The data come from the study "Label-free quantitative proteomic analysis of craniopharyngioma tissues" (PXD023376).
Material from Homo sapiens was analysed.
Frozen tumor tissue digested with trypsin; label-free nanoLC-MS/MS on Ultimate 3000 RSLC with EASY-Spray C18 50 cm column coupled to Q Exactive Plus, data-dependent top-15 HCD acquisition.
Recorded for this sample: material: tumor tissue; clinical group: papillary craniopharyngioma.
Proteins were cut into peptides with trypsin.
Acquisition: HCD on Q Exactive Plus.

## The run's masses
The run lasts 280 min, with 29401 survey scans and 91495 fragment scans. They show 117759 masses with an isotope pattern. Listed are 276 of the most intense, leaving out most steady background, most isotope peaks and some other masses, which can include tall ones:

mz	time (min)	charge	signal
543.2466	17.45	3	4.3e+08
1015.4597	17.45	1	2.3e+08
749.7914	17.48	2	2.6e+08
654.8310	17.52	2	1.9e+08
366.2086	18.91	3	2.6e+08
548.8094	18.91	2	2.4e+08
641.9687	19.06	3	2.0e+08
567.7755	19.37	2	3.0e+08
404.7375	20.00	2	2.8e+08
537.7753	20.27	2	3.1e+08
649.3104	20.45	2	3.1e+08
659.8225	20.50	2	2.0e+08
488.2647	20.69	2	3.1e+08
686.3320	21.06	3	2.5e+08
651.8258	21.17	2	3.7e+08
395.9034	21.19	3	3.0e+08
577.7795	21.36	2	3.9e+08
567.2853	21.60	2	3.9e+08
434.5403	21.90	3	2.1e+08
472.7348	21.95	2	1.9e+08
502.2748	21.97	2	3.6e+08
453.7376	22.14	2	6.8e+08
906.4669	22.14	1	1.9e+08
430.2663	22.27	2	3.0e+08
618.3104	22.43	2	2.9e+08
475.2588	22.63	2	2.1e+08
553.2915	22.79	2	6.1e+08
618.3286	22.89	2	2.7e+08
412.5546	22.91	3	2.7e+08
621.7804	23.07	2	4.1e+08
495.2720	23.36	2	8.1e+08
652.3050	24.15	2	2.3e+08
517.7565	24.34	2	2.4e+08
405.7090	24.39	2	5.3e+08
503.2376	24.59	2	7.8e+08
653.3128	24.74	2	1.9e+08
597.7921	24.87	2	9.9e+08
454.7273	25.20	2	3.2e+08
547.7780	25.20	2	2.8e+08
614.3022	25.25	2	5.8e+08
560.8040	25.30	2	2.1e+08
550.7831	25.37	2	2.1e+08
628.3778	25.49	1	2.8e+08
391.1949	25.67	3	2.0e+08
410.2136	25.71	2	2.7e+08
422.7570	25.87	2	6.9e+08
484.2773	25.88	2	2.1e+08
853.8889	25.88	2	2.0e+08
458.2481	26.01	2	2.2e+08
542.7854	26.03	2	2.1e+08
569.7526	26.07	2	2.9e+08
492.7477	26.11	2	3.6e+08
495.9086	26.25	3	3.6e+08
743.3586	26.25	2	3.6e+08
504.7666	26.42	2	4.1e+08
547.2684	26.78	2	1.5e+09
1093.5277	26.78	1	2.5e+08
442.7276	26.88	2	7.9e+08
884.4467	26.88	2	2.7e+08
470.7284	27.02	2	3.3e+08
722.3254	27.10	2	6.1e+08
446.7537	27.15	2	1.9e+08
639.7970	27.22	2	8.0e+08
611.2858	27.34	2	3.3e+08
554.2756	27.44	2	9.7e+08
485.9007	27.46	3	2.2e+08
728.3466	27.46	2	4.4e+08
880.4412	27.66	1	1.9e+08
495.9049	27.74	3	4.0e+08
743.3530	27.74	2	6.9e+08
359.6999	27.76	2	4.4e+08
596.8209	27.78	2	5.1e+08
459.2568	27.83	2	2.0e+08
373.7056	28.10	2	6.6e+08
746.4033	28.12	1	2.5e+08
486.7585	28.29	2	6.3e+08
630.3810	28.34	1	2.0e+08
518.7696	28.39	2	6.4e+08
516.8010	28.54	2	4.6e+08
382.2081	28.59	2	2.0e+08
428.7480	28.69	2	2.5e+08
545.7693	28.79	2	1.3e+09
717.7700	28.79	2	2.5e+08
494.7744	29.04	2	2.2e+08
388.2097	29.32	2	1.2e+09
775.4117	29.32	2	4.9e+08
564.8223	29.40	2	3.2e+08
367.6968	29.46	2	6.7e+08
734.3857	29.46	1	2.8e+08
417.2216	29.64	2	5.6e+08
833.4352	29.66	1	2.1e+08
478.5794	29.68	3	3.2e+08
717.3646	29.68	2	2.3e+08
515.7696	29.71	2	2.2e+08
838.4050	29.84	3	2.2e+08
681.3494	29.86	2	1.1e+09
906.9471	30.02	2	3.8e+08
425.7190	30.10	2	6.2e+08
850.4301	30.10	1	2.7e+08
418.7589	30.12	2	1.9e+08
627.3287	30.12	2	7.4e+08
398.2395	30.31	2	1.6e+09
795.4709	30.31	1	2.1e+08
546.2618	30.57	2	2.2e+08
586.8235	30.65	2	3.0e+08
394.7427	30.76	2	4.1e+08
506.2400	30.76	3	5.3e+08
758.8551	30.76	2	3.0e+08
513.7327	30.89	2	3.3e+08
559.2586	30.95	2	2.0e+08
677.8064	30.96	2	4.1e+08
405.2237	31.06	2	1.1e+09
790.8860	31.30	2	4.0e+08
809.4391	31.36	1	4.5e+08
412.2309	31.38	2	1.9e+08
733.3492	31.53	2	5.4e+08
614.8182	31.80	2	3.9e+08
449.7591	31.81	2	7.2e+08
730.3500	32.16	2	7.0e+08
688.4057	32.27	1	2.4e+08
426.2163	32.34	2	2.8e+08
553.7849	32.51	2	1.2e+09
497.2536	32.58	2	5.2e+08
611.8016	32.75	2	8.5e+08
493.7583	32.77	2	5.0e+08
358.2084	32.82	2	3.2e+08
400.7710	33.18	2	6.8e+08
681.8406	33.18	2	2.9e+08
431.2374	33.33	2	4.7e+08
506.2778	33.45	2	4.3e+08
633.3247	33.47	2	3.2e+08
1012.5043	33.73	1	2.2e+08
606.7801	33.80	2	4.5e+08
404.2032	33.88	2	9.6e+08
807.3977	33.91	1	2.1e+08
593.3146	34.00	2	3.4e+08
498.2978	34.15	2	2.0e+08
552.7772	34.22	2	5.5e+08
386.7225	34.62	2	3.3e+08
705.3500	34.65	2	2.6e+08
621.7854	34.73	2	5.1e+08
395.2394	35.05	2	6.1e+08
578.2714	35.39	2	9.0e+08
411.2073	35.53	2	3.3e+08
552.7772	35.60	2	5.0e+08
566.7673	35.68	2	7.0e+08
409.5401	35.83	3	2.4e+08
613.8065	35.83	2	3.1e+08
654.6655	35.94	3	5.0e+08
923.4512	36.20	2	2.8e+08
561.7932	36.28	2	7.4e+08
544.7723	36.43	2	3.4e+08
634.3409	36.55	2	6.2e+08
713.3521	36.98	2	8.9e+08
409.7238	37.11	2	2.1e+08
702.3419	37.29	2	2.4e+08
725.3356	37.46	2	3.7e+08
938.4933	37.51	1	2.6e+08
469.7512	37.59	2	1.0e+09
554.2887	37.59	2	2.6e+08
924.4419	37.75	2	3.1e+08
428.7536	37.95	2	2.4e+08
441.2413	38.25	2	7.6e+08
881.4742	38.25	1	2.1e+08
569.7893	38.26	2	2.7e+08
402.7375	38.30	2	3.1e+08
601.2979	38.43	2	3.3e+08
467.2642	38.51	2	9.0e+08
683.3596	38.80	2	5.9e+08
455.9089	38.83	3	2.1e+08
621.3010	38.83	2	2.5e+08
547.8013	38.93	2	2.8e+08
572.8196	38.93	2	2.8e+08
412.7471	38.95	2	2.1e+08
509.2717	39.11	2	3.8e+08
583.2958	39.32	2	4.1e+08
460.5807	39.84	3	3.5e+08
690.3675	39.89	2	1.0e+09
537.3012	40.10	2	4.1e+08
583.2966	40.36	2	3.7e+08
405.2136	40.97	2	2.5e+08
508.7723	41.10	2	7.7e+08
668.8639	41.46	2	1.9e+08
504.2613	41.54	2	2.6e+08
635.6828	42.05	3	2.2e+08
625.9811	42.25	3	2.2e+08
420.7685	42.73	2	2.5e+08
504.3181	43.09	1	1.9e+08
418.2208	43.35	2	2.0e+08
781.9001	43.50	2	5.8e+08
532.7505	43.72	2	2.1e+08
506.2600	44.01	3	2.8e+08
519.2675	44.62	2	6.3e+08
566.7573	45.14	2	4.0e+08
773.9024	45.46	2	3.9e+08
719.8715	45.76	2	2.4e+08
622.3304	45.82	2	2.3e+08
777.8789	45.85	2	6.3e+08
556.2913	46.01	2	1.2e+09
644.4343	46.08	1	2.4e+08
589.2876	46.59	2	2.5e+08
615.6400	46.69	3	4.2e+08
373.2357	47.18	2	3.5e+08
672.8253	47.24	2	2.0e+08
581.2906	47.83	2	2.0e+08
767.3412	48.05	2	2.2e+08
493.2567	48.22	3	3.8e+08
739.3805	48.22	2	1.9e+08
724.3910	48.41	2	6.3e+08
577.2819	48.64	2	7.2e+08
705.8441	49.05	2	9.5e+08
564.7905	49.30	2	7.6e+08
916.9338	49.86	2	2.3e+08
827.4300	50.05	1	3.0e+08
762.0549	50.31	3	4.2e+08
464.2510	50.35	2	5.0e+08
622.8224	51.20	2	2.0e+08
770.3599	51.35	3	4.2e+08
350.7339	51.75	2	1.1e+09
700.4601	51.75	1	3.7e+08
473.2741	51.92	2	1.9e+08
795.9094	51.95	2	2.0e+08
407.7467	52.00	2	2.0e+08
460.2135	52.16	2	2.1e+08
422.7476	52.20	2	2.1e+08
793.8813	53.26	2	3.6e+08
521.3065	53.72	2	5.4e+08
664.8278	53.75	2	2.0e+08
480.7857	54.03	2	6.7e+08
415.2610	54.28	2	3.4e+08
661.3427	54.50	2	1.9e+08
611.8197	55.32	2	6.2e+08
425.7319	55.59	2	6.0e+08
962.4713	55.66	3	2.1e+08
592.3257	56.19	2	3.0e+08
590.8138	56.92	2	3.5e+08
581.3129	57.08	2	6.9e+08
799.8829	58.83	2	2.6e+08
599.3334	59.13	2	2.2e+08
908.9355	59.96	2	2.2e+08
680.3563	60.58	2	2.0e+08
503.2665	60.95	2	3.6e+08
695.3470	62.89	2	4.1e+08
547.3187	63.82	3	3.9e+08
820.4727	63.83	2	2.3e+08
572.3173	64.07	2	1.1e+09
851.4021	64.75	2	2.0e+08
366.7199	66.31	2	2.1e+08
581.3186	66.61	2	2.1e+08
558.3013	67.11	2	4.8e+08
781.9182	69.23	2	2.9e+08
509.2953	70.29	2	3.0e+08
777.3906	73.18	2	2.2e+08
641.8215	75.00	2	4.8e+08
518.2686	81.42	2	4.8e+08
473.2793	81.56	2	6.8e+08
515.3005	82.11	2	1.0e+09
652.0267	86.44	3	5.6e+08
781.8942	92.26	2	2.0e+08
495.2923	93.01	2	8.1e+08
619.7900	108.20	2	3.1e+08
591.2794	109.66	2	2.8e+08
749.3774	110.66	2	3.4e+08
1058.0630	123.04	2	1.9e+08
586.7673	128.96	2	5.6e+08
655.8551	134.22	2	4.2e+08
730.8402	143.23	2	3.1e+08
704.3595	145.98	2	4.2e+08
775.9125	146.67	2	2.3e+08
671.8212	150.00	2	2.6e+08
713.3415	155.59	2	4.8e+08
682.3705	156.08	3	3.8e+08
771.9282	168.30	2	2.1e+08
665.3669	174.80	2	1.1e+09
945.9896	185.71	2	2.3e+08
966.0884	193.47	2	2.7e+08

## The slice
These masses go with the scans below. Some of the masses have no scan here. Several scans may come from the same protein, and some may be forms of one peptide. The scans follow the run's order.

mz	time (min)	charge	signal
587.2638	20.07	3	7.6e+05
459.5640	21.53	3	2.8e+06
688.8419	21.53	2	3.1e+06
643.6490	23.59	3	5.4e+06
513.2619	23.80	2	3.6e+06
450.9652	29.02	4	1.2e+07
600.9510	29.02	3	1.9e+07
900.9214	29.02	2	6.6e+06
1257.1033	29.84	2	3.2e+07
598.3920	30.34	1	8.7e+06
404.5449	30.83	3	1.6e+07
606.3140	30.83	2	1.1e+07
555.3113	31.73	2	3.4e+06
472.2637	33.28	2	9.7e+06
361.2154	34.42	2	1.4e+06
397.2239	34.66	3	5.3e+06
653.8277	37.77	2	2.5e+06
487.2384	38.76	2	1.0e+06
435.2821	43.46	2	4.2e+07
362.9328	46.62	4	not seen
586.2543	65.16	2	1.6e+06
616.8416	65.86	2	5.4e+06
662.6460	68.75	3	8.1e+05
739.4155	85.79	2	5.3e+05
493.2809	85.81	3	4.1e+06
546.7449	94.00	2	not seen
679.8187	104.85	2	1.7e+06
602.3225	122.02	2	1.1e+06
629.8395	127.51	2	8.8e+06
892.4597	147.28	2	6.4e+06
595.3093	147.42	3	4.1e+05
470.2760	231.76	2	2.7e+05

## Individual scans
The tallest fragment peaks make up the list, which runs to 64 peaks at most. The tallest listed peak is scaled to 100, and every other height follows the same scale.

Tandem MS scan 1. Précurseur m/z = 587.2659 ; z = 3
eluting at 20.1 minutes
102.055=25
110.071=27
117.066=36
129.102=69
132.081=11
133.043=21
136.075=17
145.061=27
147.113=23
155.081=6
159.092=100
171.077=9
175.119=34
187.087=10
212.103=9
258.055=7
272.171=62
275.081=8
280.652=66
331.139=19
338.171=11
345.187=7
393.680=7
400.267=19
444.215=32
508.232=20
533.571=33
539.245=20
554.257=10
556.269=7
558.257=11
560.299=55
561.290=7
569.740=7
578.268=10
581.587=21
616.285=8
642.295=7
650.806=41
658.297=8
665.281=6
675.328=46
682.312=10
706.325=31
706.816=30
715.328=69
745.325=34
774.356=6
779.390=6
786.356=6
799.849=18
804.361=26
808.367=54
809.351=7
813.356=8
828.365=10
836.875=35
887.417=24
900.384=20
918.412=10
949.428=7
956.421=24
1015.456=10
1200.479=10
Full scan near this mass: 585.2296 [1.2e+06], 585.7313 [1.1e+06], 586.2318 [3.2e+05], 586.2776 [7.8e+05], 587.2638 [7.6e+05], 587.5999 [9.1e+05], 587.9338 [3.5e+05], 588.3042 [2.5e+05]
Top hit: SGWEREPNEDC(+57.02)KPR, probability 99%
Source protein: Catenin delta-1 (CTNND1, O60716)
Interpreted peaks: 102.055: Imm-E; 117.066: a2+; 133.043: Imm-C(cam); 145.061: b2+; 159.092: Imm-W; 175.119: y1+; 212.103: PN internal; 272.171: y2+; 280.652: y4++; 331.139: b3+; 393.680: y6-H2O++; 400.267: y3+; 508.232: y8++; 539.245: y12+++; 558.257: y13+++; 560.299: y4+; 581.587: precursor-NH3+++; 616.285: b5+; 642.295: y10-NH3++; 650.806: y10++; 658.297: y5-NH3+; 675.328: y5+; 706.325: y11-H2O++; 706.816: y11-NH3++; 715.328: y11++; 745.325: b6+; 786.356: y6-H2O+; 799.849: y12-NH3++; 804.361: y6+; 808.367: y12++; 828.365: y13-NH3++; 836.875: y13++; 918.412: y7+; 956.421: b8+; 1015.456: y8+; 1200.479: b10+

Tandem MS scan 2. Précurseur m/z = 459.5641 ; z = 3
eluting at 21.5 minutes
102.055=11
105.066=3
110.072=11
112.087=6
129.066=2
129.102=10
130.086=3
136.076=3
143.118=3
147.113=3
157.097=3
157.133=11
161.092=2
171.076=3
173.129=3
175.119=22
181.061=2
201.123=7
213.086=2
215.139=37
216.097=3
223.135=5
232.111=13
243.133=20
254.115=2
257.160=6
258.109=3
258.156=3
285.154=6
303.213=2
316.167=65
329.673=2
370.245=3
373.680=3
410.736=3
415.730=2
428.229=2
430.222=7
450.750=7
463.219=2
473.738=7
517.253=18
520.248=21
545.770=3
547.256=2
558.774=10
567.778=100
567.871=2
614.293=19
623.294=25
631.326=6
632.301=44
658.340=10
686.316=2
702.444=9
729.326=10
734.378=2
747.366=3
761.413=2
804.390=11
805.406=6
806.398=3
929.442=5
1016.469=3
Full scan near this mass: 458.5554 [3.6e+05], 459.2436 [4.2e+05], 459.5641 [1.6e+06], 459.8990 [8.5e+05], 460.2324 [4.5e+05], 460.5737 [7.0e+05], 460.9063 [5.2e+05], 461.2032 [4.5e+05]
Top hit: IETSSLDGENRR, probability 99%
Source protein: Nidogen-2 (NID2, Q14112)
Interpreted peaks: 102.055: Imm-E; 112.087: Imm-R-NH3; 173.129: SL-CO internal; 175.119: y1+; 201.123: SL internal; 215.139: a2+; 223.135: y3++; 243.133: b2+; 316.167: y5++; 373.680: y6++; 430.222: y7++; 473.738: y8++; 517.253: y9++; 558.774: y10-H2O++; 567.778: y10++; 623.294: y11-H2O++; 631.326: b6+; 632.301: y11++; 729.326: y6-NH3+; 929.442: y8-NH3+; 1016.469: y9-NH3+

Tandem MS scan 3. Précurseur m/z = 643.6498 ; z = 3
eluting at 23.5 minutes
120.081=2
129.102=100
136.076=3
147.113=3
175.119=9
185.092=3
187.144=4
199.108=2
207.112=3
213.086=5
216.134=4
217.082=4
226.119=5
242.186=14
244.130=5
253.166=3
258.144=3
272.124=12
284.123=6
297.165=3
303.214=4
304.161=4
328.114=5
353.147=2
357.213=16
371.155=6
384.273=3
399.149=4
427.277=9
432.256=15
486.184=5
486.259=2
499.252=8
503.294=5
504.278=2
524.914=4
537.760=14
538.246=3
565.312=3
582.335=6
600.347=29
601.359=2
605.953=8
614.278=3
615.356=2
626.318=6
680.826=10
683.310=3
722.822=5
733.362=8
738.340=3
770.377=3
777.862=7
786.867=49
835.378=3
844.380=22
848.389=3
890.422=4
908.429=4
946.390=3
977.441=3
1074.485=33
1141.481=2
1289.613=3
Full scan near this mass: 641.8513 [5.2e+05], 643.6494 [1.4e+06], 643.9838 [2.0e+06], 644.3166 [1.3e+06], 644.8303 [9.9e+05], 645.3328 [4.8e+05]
Top hit: no reliable match

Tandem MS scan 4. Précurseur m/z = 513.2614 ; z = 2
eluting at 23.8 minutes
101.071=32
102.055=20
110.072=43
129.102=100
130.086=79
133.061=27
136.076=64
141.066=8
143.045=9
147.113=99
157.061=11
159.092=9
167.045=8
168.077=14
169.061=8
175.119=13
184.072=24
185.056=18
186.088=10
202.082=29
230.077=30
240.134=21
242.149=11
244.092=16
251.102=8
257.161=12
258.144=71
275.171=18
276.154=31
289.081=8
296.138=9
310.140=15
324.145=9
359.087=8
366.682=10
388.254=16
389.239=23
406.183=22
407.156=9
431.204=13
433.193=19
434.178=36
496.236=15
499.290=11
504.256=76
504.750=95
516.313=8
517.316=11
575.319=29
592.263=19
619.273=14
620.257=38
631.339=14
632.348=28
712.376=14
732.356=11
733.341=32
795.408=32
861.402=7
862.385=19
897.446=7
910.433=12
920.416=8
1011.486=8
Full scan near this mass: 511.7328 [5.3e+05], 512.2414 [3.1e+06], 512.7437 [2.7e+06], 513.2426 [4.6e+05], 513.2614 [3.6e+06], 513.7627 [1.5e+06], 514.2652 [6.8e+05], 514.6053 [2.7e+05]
Top hit: QGQHWLEK, probability 99%
Source protein: Signal peptidase complex catalytic subunit SEC11A (SEC11A, P67812)
Interpreted peaks: 101.071: a1+; 102.055: Imm-E; 110.072: Imm-H; 129.102: y1-H2O+; 130.086: y1-NH3+; 147.113: y1+; 159.092: Imm-W; 168.077: b2-H2O+; 169.061: b2-NH3+; 186.088: b2+; 258.144: y2-H2O+; 276.154: y2+; 296.138: b3-H2O+; 310.140: b5-H2O++; 324.145: HW internal; 366.682: b6-H2O++; 389.239: y3+; 431.204: b7-H2O++; 433.193: b4-H2O+; 434.178: b4-NH3+; 504.256: precursor-H2O++; 504.750: precursor-NH3++; 575.319: y4+; 619.273: b5-H2O+; 620.257: b5-NH3+; 712.376: y5+; 732.356: b6-H2O+; 733.341: b6-NH3+; 861.402: b7-H2O+; 862.385: b7-NH3+; 897.446: y7+

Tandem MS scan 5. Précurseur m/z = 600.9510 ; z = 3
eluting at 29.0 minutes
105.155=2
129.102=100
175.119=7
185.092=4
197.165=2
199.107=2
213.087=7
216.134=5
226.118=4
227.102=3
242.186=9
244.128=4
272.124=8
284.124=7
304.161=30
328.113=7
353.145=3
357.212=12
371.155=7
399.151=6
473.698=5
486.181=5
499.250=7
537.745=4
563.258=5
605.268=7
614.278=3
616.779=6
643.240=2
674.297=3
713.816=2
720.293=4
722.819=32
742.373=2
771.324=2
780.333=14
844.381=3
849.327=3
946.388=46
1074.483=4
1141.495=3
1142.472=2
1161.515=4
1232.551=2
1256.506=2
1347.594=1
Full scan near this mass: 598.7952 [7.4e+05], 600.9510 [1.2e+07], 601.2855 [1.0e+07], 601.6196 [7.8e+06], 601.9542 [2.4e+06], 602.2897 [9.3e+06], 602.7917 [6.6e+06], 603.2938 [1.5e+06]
Top hit: IKDPDASKPEDWDER, probability 99%
Source protein: Calreticulin (CALR, P27797)
Interpreted peaks: 175.119: y1+; 185.092: DP-CO internal; 199.107: PE-CO internal; 213.087: DP internal; 216.134: SK internal; 227.102: PE internal; 242.186: b2+; 244.128: KD internal; 284.124: PDA internal; 304.161: y2+; 328.113: DPD internal; 357.212: b3+; 371.155: PDAS internal; 399.151: DPDA internal; 473.698: y7++; 499.250: PDASK internal; 537.745: y8++; 563.258: y14+++; 605.268: y4+; 616.779: y10++; 674.297: y11++; 713.816: y12-H2O++; 720.293: y5+; 722.819: y12++; 771.324: y13-H2O++; 780.333: y13++; 844.381: y14++; 946.388: y7+; 1074.483: y8+; 1161.515: y9+; 1232.551: y10+

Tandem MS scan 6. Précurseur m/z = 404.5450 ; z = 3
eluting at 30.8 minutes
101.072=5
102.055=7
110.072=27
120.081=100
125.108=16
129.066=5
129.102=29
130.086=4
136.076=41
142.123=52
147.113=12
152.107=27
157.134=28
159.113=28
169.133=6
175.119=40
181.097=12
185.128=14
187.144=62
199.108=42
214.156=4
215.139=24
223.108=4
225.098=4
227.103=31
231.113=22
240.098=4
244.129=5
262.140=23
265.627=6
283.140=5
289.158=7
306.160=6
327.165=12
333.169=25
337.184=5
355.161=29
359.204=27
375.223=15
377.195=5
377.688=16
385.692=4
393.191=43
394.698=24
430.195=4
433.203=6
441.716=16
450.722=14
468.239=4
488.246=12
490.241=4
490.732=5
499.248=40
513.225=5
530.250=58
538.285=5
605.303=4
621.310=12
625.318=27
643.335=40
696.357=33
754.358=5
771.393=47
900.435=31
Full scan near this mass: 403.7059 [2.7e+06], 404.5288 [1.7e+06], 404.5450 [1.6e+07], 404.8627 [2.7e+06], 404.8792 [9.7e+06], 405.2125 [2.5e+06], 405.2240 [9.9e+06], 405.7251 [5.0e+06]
Top hit: LTPEQLHSMR, probability 99%
Source protein: Cytochrome c oxidase assembly factor 3 homolog, mitochondrial (COA3, Q9Y2R0)
Interpreted peaks: 101.072: Imm-Q; 102.055: Imm-E; 110.072: Imm-H; 175.119: y1+; 181.097: TP-H2O internal; 187.144: a2+; 199.108: TP internal; 215.139: b2+; 225.098: HS internal; 227.103: PE internal; 265.627: y4++; 306.160: y2+; 333.169: y8+++; 355.161: PEQ internal; 377.195: y6-H2O++; 377.688: y6-NH3++; 393.191: y3+; 441.716: y7-H2O++; 450.722: y7++; 490.241: y8-H2O++; 490.732: y8-NH3++; 499.248: y8++; 513.225: y4-NH3+; 530.250: y4+; 605.303: PEQLH internal; 625.318: y5-H2O+; 643.335: y5+; 771.393: y6+; 900.435: y7+

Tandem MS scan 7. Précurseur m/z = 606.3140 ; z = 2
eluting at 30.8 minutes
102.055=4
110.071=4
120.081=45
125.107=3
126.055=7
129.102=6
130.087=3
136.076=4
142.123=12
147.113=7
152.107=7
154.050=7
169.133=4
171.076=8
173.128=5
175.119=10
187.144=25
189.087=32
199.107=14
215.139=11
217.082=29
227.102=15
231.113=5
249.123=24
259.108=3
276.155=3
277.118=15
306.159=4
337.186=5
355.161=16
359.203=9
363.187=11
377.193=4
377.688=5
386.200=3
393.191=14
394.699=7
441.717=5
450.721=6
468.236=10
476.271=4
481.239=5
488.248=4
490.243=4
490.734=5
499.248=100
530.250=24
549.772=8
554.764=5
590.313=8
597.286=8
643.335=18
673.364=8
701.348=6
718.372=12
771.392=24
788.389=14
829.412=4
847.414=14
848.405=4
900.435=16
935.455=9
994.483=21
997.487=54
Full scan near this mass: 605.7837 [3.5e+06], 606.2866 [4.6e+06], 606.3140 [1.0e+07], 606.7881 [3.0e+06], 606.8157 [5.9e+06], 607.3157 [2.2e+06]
The same neutral mass as scan 6, at another charge and at about the same time. Recurring here: scan 6's y2+, y3+, y4+, y5+, y6+, y7+, y7++ and y8++.
Top hit: LTPEQLHSMR, probability 99%
Source protein: Cytochrome c oxidase assembly factor 3 homolog, mitochondrial (COA3, Q9Y2R0)
Interpreted peaks: 102.055: Imm-E; 110.071: Imm-H; 175.119: y1+; 187.144: a2+; 199.107: TP internal; 215.139: b2+; 227.102: PE internal; 306.159: y2+; 355.161: PEQ internal; 377.193: y6-H2O++; 377.688: y6-NH3++; 386.200: y6++; 393.191: y3+; 441.717: y7-H2O++; 450.721: y7++; 490.243: y8-H2O++; 490.734: y8-NH3++; 499.248: y8++; 530.250: y4+; 549.772: y9++; 643.335: y5+; 771.392: y6+; 900.435: y7+; 997.487: y8+
Probable co-eluting peptide: SEFEQNLSEK (2+), giving 147.113: y1+; 217.082: b2+; 276.155: y2+; 363.187: y3+; 476.271: y4+; 590.313: y5+; 718.372: y6+; 847.414: y7+; 994.483: y8+

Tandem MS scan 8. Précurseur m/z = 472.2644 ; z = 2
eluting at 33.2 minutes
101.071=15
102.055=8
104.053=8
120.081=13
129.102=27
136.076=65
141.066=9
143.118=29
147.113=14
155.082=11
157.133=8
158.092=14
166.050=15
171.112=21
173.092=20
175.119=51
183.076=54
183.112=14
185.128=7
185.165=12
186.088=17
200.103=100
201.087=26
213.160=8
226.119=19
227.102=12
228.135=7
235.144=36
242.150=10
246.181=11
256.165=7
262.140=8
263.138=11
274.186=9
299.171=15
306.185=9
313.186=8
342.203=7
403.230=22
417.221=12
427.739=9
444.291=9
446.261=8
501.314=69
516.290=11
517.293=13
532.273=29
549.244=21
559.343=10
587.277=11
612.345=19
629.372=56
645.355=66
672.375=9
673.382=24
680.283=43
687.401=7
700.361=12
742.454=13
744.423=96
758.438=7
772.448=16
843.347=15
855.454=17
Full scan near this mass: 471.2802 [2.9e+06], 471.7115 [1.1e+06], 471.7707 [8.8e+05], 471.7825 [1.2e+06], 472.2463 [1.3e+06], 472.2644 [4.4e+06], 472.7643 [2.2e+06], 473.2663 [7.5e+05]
Top hit: AQVLEVER, probability 99%
Source protein: Phospholipase D1 (PLD1, Q13393)
Interpreted peaks: 101.071: Imm-Q; 102.055: Imm-E; 158.092: y1-NH3+; 175.119: y1+; 183.076: b2-NH3+; 200.103: b2+; 299.171: b3+; 342.203: VLE internal; 403.230: y3+; 427.739: y7-H2O++; 532.273: y4+; 645.355: y5+; 744.423: y6+; 855.454: y7-NH3+

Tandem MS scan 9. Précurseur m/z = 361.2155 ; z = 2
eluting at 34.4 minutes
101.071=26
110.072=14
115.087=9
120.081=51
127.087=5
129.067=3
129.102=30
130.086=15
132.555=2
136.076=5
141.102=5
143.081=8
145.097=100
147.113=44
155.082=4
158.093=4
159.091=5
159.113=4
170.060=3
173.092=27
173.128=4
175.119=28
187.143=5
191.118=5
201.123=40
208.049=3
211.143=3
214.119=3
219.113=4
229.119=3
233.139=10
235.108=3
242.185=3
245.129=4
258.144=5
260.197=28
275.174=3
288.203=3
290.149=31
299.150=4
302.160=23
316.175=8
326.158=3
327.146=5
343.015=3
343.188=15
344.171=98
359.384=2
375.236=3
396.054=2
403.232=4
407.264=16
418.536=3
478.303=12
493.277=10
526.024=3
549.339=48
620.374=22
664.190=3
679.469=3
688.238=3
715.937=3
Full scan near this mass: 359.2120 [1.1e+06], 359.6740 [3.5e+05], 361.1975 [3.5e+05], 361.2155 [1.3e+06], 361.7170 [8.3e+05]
Top hit: TAAAFLK, probability 99%
Source protein: Cytosol aminopeptidase (LAP3, P28838)
Interpreted peaks: 115.087: AA-CO internal; 120.081: Imm-F; 129.102: y1-H2O+; 130.086: y1-NH3+; 143.081: AA internal; 145.097: a2+; 147.113: y1+; 155.082: b2-H2O+; 173.092: b2+; 191.118: AF-CO internal; 214.119: AAA internal; 219.113: AF internal; 242.185: y2-H2O+; 260.197: y2+; 275.174: y5++; 290.149: AAF internal; 403.232: AAFL internal; 407.264: y3+; 478.303: y4+; 549.339: y5+; 620.374: y6+

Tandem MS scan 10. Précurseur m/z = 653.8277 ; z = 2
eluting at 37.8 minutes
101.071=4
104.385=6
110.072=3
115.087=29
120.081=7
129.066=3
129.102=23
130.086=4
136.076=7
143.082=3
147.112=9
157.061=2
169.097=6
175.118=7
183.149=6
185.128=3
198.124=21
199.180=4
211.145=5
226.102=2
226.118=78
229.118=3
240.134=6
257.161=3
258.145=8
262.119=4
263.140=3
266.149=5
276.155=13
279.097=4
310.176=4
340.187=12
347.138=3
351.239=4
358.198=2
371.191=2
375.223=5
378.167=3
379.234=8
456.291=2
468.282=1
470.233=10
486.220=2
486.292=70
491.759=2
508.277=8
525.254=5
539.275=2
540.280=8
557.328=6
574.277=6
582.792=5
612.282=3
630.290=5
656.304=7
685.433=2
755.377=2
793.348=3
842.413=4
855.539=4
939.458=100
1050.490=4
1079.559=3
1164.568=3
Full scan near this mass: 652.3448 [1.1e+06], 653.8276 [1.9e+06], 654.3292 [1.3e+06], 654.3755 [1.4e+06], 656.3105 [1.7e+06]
Top hit: AAPQPSVSC(+57.02)VYK, probability 99%
Source protein: Vitamin K-dependent gamma-carboxylase (GGCX, P38435)
Interpreted peaks: 101.071: Imm-Q; 115.087: a2+; 129.102: y1-H2O+; 130.086: y1-NH3+; 136.076: Imm-Y; 143.082: b2+; 147.112: y1+; 240.134: b3+; 310.176: y2+; 347.138: VSC(+57.02) internal; 371.191: PSVS internal; 470.233: y8++; 525.254: y9-H2O++; 574.277: y10-NH3++; 582.792: y10++; 630.290: PSVSC(+57.02)V internal; 656.304: y5+; 755.377: y6+; 842.413: y7+; 939.458: y8+; 1050.490: y9-NH3+; 1164.568: y10+

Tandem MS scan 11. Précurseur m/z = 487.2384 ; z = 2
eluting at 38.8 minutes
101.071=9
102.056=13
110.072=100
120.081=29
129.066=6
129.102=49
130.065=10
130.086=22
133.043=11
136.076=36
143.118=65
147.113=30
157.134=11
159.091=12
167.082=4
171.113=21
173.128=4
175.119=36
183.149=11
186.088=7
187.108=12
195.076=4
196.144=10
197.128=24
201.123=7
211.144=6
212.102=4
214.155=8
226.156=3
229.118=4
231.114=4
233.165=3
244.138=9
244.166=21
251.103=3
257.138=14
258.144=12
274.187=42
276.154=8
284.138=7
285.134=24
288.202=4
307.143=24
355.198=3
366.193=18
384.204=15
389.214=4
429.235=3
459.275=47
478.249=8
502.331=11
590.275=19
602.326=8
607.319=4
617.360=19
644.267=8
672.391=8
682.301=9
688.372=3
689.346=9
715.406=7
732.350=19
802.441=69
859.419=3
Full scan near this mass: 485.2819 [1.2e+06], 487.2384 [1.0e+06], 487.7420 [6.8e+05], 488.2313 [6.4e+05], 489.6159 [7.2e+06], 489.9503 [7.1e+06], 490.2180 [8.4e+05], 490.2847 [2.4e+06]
Top hit: HFVPWC(+57.02)K, probability 95%
Source protein: Coenzyme Q-binding protein COQ10 homolog B, mitochondrial (COQ10B, Q9H8M1)
Interpreted peaks: 110.072: Imm-H; 120.081: Imm-F; 129.102: y1-H2O+; 130.086: y1-NH3+; 133.043: Imm-C(cam); 147.113: y1+; 159.091: Imm-W; 257.138: a2+; 285.134: b2+; 307.143: y2+; 366.193: b3-H2O+; 384.204: b3+; 590.275: y4+; 689.346: y5+

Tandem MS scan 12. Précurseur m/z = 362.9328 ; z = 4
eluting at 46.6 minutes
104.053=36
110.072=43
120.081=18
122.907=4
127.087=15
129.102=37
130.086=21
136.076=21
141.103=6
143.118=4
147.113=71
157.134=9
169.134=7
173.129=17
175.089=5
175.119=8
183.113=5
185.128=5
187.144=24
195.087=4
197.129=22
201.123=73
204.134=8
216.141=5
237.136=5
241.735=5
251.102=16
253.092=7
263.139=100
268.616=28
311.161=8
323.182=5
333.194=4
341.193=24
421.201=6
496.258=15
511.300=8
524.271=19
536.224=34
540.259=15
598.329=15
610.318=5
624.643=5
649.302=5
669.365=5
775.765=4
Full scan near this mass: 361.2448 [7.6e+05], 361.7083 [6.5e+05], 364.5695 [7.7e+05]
Top hit: MPWHDIASAVHGK, probability 99%
Source protein: Phospholipase D1 (PLD1, Q13393)
Interpreted peaks: 104.053: Imm-M; 110.072: Imm-H; 129.102: y1-H2O+; 130.086: y1-NH3+; 147.113: y1+; 204.134: y2+; 323.182: y3-H2O+; 341.193: y3+; 421.201: PWH internal; 511.300: y5+; 536.224: PWHD internal; 598.329: y6+; 669.365: y7+

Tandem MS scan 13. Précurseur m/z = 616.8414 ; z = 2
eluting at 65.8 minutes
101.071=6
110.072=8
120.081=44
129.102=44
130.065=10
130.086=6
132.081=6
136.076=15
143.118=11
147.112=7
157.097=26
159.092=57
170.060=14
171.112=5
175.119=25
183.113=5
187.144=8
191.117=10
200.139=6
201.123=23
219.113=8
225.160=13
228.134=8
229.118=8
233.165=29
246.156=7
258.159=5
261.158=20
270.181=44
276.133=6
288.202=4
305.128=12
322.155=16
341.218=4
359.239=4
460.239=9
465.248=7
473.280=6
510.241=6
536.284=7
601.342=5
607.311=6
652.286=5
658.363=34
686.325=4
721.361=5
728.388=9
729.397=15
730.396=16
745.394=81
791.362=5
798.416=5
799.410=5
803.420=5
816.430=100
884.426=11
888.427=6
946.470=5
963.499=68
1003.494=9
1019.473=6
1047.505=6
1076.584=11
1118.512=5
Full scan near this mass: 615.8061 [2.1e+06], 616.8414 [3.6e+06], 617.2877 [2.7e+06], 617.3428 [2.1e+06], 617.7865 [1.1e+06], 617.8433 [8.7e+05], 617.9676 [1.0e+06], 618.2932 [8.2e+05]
Top hit: GVLFASGQNLAR, probability 99%
Source protein: Cytosol aminopeptidase (LAP3, P28838)
Interpreted peaks: 101.071: Imm-Q; 120.081: Imm-F; 129.102: a2+; 157.097: b2+; 175.119: y1+; 191.117: FA-CO internal; 200.139: NL-CO internal; 219.113: FA internal; 228.134: NL internal; 246.156: y2+; 270.181: b3+; 359.239: y3+; 473.280: y4+; 601.342: y5+; 658.363: y6+; 745.394: y7+; 798.416: y8-H2O+; 799.410: y8-NH3+; 816.430: y8+; 946.470: y9-NH3+; 963.499: y9+; 1076.584: y10+
Probable co-eluting peptide: WYYNAAGFNK (2+), giving 147.112: y1+; 261.158: y2+; 465.248: y4+; 536.284: y5+; 721.361: y7+; 884.426: y8+

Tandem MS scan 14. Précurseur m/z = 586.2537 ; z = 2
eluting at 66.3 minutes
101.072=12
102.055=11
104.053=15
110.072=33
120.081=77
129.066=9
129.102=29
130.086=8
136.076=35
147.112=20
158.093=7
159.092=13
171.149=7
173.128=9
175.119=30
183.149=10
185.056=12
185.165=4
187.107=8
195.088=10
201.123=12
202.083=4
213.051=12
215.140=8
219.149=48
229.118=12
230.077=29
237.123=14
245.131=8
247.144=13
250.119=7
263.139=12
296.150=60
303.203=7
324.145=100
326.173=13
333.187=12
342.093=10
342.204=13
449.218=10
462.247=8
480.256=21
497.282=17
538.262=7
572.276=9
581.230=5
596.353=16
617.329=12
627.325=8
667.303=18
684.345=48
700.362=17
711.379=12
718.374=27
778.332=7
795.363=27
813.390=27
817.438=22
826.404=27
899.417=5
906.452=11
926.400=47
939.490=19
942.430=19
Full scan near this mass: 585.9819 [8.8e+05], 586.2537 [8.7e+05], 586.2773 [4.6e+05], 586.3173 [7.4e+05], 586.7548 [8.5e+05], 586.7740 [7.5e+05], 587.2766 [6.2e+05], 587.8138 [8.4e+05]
Top hit: DNEEGFFSAR, probability 99%
Source protein: Fibrinogen beta chain (FGB, P02675)
Interpreted peaks: 102.055: Imm-E; 120.081: Imm-F; 158.093: y1-NH3+; 175.119: y1+; 202.083: a2+; 213.051: b2-NH3+; 230.077: b2+; 333.187: y3+; 342.093: b3-NH3+; 462.247: y4-H2O+; 480.256: y4+; 627.325: y5+; 684.345: y6+; 813.390: y7+; 942.430: y8+

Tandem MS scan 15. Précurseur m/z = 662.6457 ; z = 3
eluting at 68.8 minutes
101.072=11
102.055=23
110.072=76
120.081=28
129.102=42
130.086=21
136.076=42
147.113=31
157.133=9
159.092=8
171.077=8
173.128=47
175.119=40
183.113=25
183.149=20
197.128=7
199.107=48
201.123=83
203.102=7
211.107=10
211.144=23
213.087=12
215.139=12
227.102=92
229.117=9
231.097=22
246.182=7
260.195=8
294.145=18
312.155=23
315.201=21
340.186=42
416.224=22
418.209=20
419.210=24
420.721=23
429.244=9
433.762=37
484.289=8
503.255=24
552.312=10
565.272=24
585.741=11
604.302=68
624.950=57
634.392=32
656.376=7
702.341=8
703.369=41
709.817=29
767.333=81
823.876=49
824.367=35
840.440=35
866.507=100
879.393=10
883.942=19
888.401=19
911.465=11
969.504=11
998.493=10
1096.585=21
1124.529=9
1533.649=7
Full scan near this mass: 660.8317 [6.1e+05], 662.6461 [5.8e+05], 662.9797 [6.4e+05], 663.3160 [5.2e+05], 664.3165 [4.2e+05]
Top hit: IPEIN(+0.98)SSDMSAHVTSPSGR, probability 99%
Source protein: Filamin-B (FLNB, O75369)
Interpreted peaks: 102.055: Imm-E; 110.072: Imm-H; 175.119: y1+; 183.149: a2+; 211.144: b2+; 294.145: y6-NH3++; 340.186: b3+; 416.224: y4+; 420.721: y8++; 503.255: y5+; 565.272: y11++; 604.302: y6+; 624.950: y18+++; 703.369: y7+; 709.817: y14++; 767.333: y15++; 823.876: y16++; 840.440: y8+; 879.393: y17-H2O++; 888.401: y17++; 911.465: y9+; 998.493: y10+; 1533.649: y15+

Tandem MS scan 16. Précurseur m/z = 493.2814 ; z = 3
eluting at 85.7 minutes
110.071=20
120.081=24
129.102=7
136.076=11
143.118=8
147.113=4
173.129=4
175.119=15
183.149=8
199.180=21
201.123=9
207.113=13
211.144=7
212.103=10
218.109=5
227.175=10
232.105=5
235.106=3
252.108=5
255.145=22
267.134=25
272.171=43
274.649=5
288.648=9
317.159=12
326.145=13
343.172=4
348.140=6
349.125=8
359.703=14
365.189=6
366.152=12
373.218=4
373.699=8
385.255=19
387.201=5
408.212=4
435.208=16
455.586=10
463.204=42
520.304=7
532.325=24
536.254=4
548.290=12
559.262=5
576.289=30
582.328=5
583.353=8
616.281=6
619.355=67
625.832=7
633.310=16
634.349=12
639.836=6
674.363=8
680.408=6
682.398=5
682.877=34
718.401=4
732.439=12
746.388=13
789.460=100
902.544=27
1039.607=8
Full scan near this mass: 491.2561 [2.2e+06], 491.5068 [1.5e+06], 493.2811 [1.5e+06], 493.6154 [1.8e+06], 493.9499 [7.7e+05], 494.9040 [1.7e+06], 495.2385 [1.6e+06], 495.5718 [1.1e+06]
Top hit: LPNNHIGISFIPR, probability 99%
Source protein: Filamin-B (FLNB, O75369)
Interpreted peaks: 110.071: Imm-H; 120.081: Imm-F; 173.129: IS-CO internal; 175.119: y1+; 183.149: a2+; 201.123: IS internal; 207.113: SF-CO internal; 211.144: b2+; 212.103: PN internal; 235.106: SF internal; 252.108: NH internal; 255.145: y2-NH3+; 272.171: y2+; 288.648: b5++; 326.145: PNN internal; 365.189: b7-NH3++; 366.152: NNH internal; 373.699: b7++; 385.255: y3+; 455.586: y12+++; 463.204: PNNH internal; 520.304: y9++; 532.325: y4+; 548.290: a5+; 559.262: b5-NH3+; 576.289: b5+; 619.355: y5+; 625.832: y11-NH3++; 633.310: PNNHIG internal; 634.349: y11++; 674.363: y12-NH3++; 682.877: y12++; 718.401: a7+; 732.439: y6+; 746.388: b7+; 789.460: y7+; 902.544: y8+; 1039.607: y9+

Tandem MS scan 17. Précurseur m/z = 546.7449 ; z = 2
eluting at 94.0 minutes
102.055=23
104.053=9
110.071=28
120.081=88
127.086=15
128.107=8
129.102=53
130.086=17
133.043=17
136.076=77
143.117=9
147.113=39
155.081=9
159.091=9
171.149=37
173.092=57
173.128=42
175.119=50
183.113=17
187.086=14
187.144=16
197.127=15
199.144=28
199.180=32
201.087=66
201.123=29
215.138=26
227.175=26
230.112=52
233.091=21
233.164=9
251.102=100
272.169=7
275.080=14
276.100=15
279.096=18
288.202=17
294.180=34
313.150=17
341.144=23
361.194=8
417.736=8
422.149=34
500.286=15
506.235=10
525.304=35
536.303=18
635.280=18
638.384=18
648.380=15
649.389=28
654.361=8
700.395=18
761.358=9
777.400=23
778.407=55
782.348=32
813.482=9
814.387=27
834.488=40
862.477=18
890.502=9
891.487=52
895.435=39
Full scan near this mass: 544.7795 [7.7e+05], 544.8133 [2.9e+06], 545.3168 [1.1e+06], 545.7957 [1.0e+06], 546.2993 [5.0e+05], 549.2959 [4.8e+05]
Top hit: DYC(+57.02)NFVFK, probability 95%
Source protein: Phospholipase D1 (PLD1, Q13393)
Interpreted peaks: 120.081: Imm-F; 129.102: y1-H2O+; 130.086: y1-NH3+; 133.043: Imm-C(cam); 136.076: Imm-Y; 147.113: y1+; 251.102: a2+; 279.096: b2+; 294.180: y2+; 422.149: C(+57.02)NF internal; 654.361: y5+; 814.387: y6+

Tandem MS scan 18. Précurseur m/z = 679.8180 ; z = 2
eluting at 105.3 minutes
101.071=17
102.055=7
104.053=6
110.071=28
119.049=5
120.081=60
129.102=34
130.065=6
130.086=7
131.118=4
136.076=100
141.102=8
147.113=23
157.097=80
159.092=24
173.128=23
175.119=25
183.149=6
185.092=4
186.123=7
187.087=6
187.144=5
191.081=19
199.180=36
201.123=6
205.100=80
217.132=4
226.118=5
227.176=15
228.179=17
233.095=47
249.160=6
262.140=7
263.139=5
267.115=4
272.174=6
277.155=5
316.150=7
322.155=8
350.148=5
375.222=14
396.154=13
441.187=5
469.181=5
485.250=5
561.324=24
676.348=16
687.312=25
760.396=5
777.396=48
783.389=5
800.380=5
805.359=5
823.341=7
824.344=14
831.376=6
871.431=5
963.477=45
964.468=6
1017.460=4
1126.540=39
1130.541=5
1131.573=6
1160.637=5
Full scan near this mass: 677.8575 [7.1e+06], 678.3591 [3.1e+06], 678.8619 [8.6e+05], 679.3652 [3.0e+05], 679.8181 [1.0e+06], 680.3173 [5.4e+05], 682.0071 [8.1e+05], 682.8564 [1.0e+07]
Top hit: TMYWTDSVLDK, probability 99%
Source protein: Nidogen-2 (NID2, Q14112)
Interpreted peaks: 104.053: Imm-M; 129.102: y1-H2O+; 130.086: y1-NH3+; 136.076: Imm-Y; 147.113: y1+; 159.092: Imm-W; 205.100: a2+; 233.095: b2+; 262.140: y2+; 322.155: YW-CO internal; 350.148: YW internal; 375.222: y3+; 396.154: b3+; 561.324: y5+; 676.348: y6+; 777.396: y7+; 963.477: y8+; 1126.540: y9+

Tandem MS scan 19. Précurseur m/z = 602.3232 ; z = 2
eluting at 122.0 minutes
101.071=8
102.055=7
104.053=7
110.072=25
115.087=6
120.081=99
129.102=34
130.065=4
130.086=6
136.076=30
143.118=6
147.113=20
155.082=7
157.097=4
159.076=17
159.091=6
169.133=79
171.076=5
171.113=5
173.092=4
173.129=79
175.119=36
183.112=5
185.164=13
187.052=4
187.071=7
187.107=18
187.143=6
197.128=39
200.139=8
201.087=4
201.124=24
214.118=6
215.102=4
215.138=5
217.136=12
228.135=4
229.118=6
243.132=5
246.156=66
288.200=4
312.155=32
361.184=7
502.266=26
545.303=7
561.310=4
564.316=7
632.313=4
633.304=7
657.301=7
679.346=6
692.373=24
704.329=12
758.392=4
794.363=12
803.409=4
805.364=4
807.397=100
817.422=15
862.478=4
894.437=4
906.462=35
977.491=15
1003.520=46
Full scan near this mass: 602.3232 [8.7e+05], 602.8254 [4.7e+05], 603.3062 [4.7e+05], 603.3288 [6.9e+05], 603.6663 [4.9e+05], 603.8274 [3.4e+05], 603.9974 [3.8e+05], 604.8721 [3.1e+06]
Top hit: SLPVDFAIDAR, probability 99%
Source protein: Filamin-B (FLNB, O75369)
Interpreted peaks: 120.081: Imm-F; 159.076: DA-CO internal; 169.133: PV-CO internal; 173.129: a2+; 175.119: y1+; 183.112: b2-H2O+; 187.071: DA internal; 187.107: VD-CO internal; 197.128: PV internal; 201.124: b2+; 215.102: VD internal; 229.118: ID internal; 246.156: y2+; 312.155: PVD internal; 361.184: y3+; 502.266: y9++; 545.303: y5+; 692.373: y6+; 807.397: y7+; 906.462: y8+; 1003.520: y9+

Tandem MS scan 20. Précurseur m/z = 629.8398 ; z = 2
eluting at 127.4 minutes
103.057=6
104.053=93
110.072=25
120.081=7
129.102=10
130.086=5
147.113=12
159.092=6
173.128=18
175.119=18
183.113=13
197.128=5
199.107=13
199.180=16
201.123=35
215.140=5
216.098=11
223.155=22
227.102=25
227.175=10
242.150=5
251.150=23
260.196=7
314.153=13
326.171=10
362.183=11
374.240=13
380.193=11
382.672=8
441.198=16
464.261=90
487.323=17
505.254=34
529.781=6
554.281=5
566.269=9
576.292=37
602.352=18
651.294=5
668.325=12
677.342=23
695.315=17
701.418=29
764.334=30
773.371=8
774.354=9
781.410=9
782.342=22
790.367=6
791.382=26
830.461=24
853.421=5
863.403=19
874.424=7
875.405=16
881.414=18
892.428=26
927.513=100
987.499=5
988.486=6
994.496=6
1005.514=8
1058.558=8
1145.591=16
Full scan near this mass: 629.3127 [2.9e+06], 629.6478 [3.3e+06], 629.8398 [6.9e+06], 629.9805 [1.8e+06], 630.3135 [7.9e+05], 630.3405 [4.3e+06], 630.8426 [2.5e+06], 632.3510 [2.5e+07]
Top hit: ISMPEVDLNLK, probability 95%
Source protein: Neuroblast differentiation-associated protein AHNAK (AHNAK, Q09666)
Interpreted peaks: 104.053: Imm-M; 129.102: y1-H2O+; 130.086: y1-NH3+; 147.113: y1+; 173.128: a2+; 183.113: b2-H2O+; 199.107: PE-CO internal; 201.123: b2+; 227.102: PE internal; 260.196: y2+; 314.153: b3-H2O+; 326.171: PEV internal; 374.240: y3+; 441.198: PEVD internal; 464.261: y8++; 487.323: y4+; 529.781: y9++; 554.281: PEVDL internal; 602.352: y5+; 668.325: PEVDLN internal; 701.418: y6+; 830.461: y7+; 927.513: y8+; 1058.558: y9+; 1145.591: y10+
Probable co-eluting peptide: HIEWESVLTNTAGC(+57.02)LR (3+), giving 175.119: y1+; 251.150: b2+; 380.193: b3+; 505.254: y4+; 566.269: b4+; 576.292: y5+; 677.342: y6+; 695.315: b5+; 782.342: b6+; 791.382: y7+; 881.414: b7+; 892.428: y8+; 994.496: b8+; 1005.514: y9+

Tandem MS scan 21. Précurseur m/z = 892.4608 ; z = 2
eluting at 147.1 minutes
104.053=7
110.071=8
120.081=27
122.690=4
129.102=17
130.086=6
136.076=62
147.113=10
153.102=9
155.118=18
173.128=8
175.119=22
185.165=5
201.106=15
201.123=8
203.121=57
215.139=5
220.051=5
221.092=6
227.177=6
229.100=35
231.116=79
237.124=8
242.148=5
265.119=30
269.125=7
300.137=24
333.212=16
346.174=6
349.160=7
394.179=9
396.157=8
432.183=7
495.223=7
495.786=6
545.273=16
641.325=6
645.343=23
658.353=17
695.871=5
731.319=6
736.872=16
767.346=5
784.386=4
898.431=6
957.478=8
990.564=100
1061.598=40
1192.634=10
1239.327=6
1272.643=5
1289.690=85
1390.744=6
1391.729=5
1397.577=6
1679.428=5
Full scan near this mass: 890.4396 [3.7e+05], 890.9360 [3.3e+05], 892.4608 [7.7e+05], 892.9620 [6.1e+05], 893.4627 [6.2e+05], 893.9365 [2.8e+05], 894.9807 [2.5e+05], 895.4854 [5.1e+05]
Top hit: VMYTPMAPGNYLISVK, probability 99%
Source protein: Filamin-B (FLNB, O75369)
Interpreted peaks: 104.053: Imm-M; 129.102: y1-H2O+; 130.086: y1-NH3+; 136.076: Imm-Y; 147.113: y1+; 173.128: IS-CO internal; 201.106: PM-CO internal; 201.123: IS internal; 203.121: a2+; 227.177: LI internal; 229.100: PM internal; 231.116: b2+; 237.124: YT-CO internal; 265.119: YT internal; 269.125: PGN internal; 300.137: PMA internal; 333.212: y3+; 394.179: b3+; 396.157: MYT internal; 495.223: b4+; 495.786: y9++; 545.273: PGNYL internal; 645.343: y12++; 658.353: PGNYLI internal; 695.871: y13++; 990.564: y9+; 1061.598: y10+; 1192.634: y11+; 1272.643: y12-NH3+; 1289.690: y12+; 1390.744: y13+

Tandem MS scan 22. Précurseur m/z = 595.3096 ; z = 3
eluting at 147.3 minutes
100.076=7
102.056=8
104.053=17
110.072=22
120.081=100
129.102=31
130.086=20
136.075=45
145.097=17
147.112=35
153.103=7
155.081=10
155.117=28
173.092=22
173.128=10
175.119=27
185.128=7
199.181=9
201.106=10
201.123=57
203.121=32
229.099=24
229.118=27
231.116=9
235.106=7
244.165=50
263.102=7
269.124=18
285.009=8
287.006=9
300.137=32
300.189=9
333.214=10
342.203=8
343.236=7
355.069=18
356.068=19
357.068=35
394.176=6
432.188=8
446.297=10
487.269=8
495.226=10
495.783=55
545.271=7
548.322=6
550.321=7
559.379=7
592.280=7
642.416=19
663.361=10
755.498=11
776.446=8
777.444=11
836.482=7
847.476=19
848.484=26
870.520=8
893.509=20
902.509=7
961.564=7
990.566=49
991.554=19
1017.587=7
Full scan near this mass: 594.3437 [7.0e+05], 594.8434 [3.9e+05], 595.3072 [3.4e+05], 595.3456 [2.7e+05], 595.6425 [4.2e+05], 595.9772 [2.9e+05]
The same neutral mass as scan 21, at another charge and at about the same time. Shared peaks include that scan's b2+, b3+, b4+, y1+, y3+, y9+ and y9++.
Top hit: VMYTPMAPGNYLISVK, probability 99%
Source protein: Filamin-B (FLNB, O75369)
Interpreted peaks: 104.053: Imm-M; 129.102: y1-H2O+; 130.086: y1-NH3+; 136.075: Imm-Y; 147.112: y1+; 203.121: a2+; 231.116: b2+; 269.124: PGN internal; 300.137: PMA internal; 300.189: ISV internal; 333.214: y3+; 394.176: b3+; 432.188: PGNY internal; 446.297: y4+; 487.269: y9-NH3++; 495.226: b4+; 495.783: y9++; 545.271: PGNYL internal; 559.379: y5+; 592.280: b5+; 836.482: y7+; 893.509: y8+; 990.566: y9+

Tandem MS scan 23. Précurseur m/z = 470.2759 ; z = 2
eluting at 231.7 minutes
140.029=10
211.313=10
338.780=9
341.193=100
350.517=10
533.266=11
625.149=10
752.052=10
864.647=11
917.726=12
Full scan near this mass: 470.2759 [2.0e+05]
Top hit: SRGLGKGHK, probability 55% or another sequence or form, probability 45%
Source protein: Large ribosomal subunit protein eL15 (RPL15, P61313), if the peptide is right
Interpreted peaks: 341.193: y3+

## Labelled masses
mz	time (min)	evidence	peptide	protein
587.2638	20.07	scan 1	SGWEREPNEDC(+57.02)KPR	CTNND1
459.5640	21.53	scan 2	IETSSLDGENRR	NID2
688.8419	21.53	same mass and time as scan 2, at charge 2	IETSSLDGENRR	NID2
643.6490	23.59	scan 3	unknown	-
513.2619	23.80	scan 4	QGQHWLEK	SEC11A
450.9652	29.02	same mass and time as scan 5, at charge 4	IKDPDASKPEDWDER	CALR
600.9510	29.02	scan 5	IKDPDASKPEDWDER	CALR
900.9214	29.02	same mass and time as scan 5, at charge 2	IKDPDASKPEDWDER	CALR
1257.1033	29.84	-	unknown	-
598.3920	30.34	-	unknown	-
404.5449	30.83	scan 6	LTPEQLHSMR	COA3
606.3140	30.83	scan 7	LTPEQLHSMR	COA3
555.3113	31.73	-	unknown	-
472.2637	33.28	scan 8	AQVLEVER	PLD1
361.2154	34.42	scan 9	TAAAFLK	LAP3
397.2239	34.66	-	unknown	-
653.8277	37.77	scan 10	AAPQPSVSC(+57.02)VYK	GGCX
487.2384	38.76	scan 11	HFVPWC(+57.02)K	COQ10B
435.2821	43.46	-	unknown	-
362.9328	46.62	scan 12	MPWHDIASAVHGK	PLD1
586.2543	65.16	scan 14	DNEEGFFSAR	FGB
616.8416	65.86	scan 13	GVLFASGQNLAR	LAP3
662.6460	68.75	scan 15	IPEIN(+0.98)SSDMSAHVTSPSGR	FLNB
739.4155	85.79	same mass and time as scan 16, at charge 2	LPNNHIGISFIPR	FLNB
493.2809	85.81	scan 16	LPNNHIGISFIPR	FLNB
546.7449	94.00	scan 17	DYC(+57.02)NFVFK	PLD1
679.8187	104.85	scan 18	TMYWTDSVLDK	NID2
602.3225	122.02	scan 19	SLPVDFAIDAR	FLNB
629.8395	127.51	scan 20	ISMPEVDLNLK	AHNAK
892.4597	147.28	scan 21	VMYTPMAPGNYLISVK	FLNB
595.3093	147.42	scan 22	VMYTPMAPGNYLISVK	FLNB
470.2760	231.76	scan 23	SRGLGKGHK (uncertain)	RPL15, if the peptide is right

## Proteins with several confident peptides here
- Scans 2 and 18: 2 peptides of Nidogen-2 (NID2, Q14112). These scans cover residues 1199-1209 and 1255-1266 of its 1375 residues.
- Scans 8, 12 and 17: 3 peptides of Phospholipase D1 (PLD1, Q13393). These scans cover residues 83-90, 648-655 and 676-688 of its 1074 residues.
- Scans 9 and 13: 2 peptides of Cytosol aminopeptidase (LAP3, P28838). These scans cover residues 189-200 and 463-469 of its 519 residues.
- Scans 15, 16, 19, 21 and 22: 4 peptides of Filamin-B (FLNB, O75369). These scans cover residues 1535-1545, 1957-1969, 2121-2139 and 2440-2455 of its 2602 residues.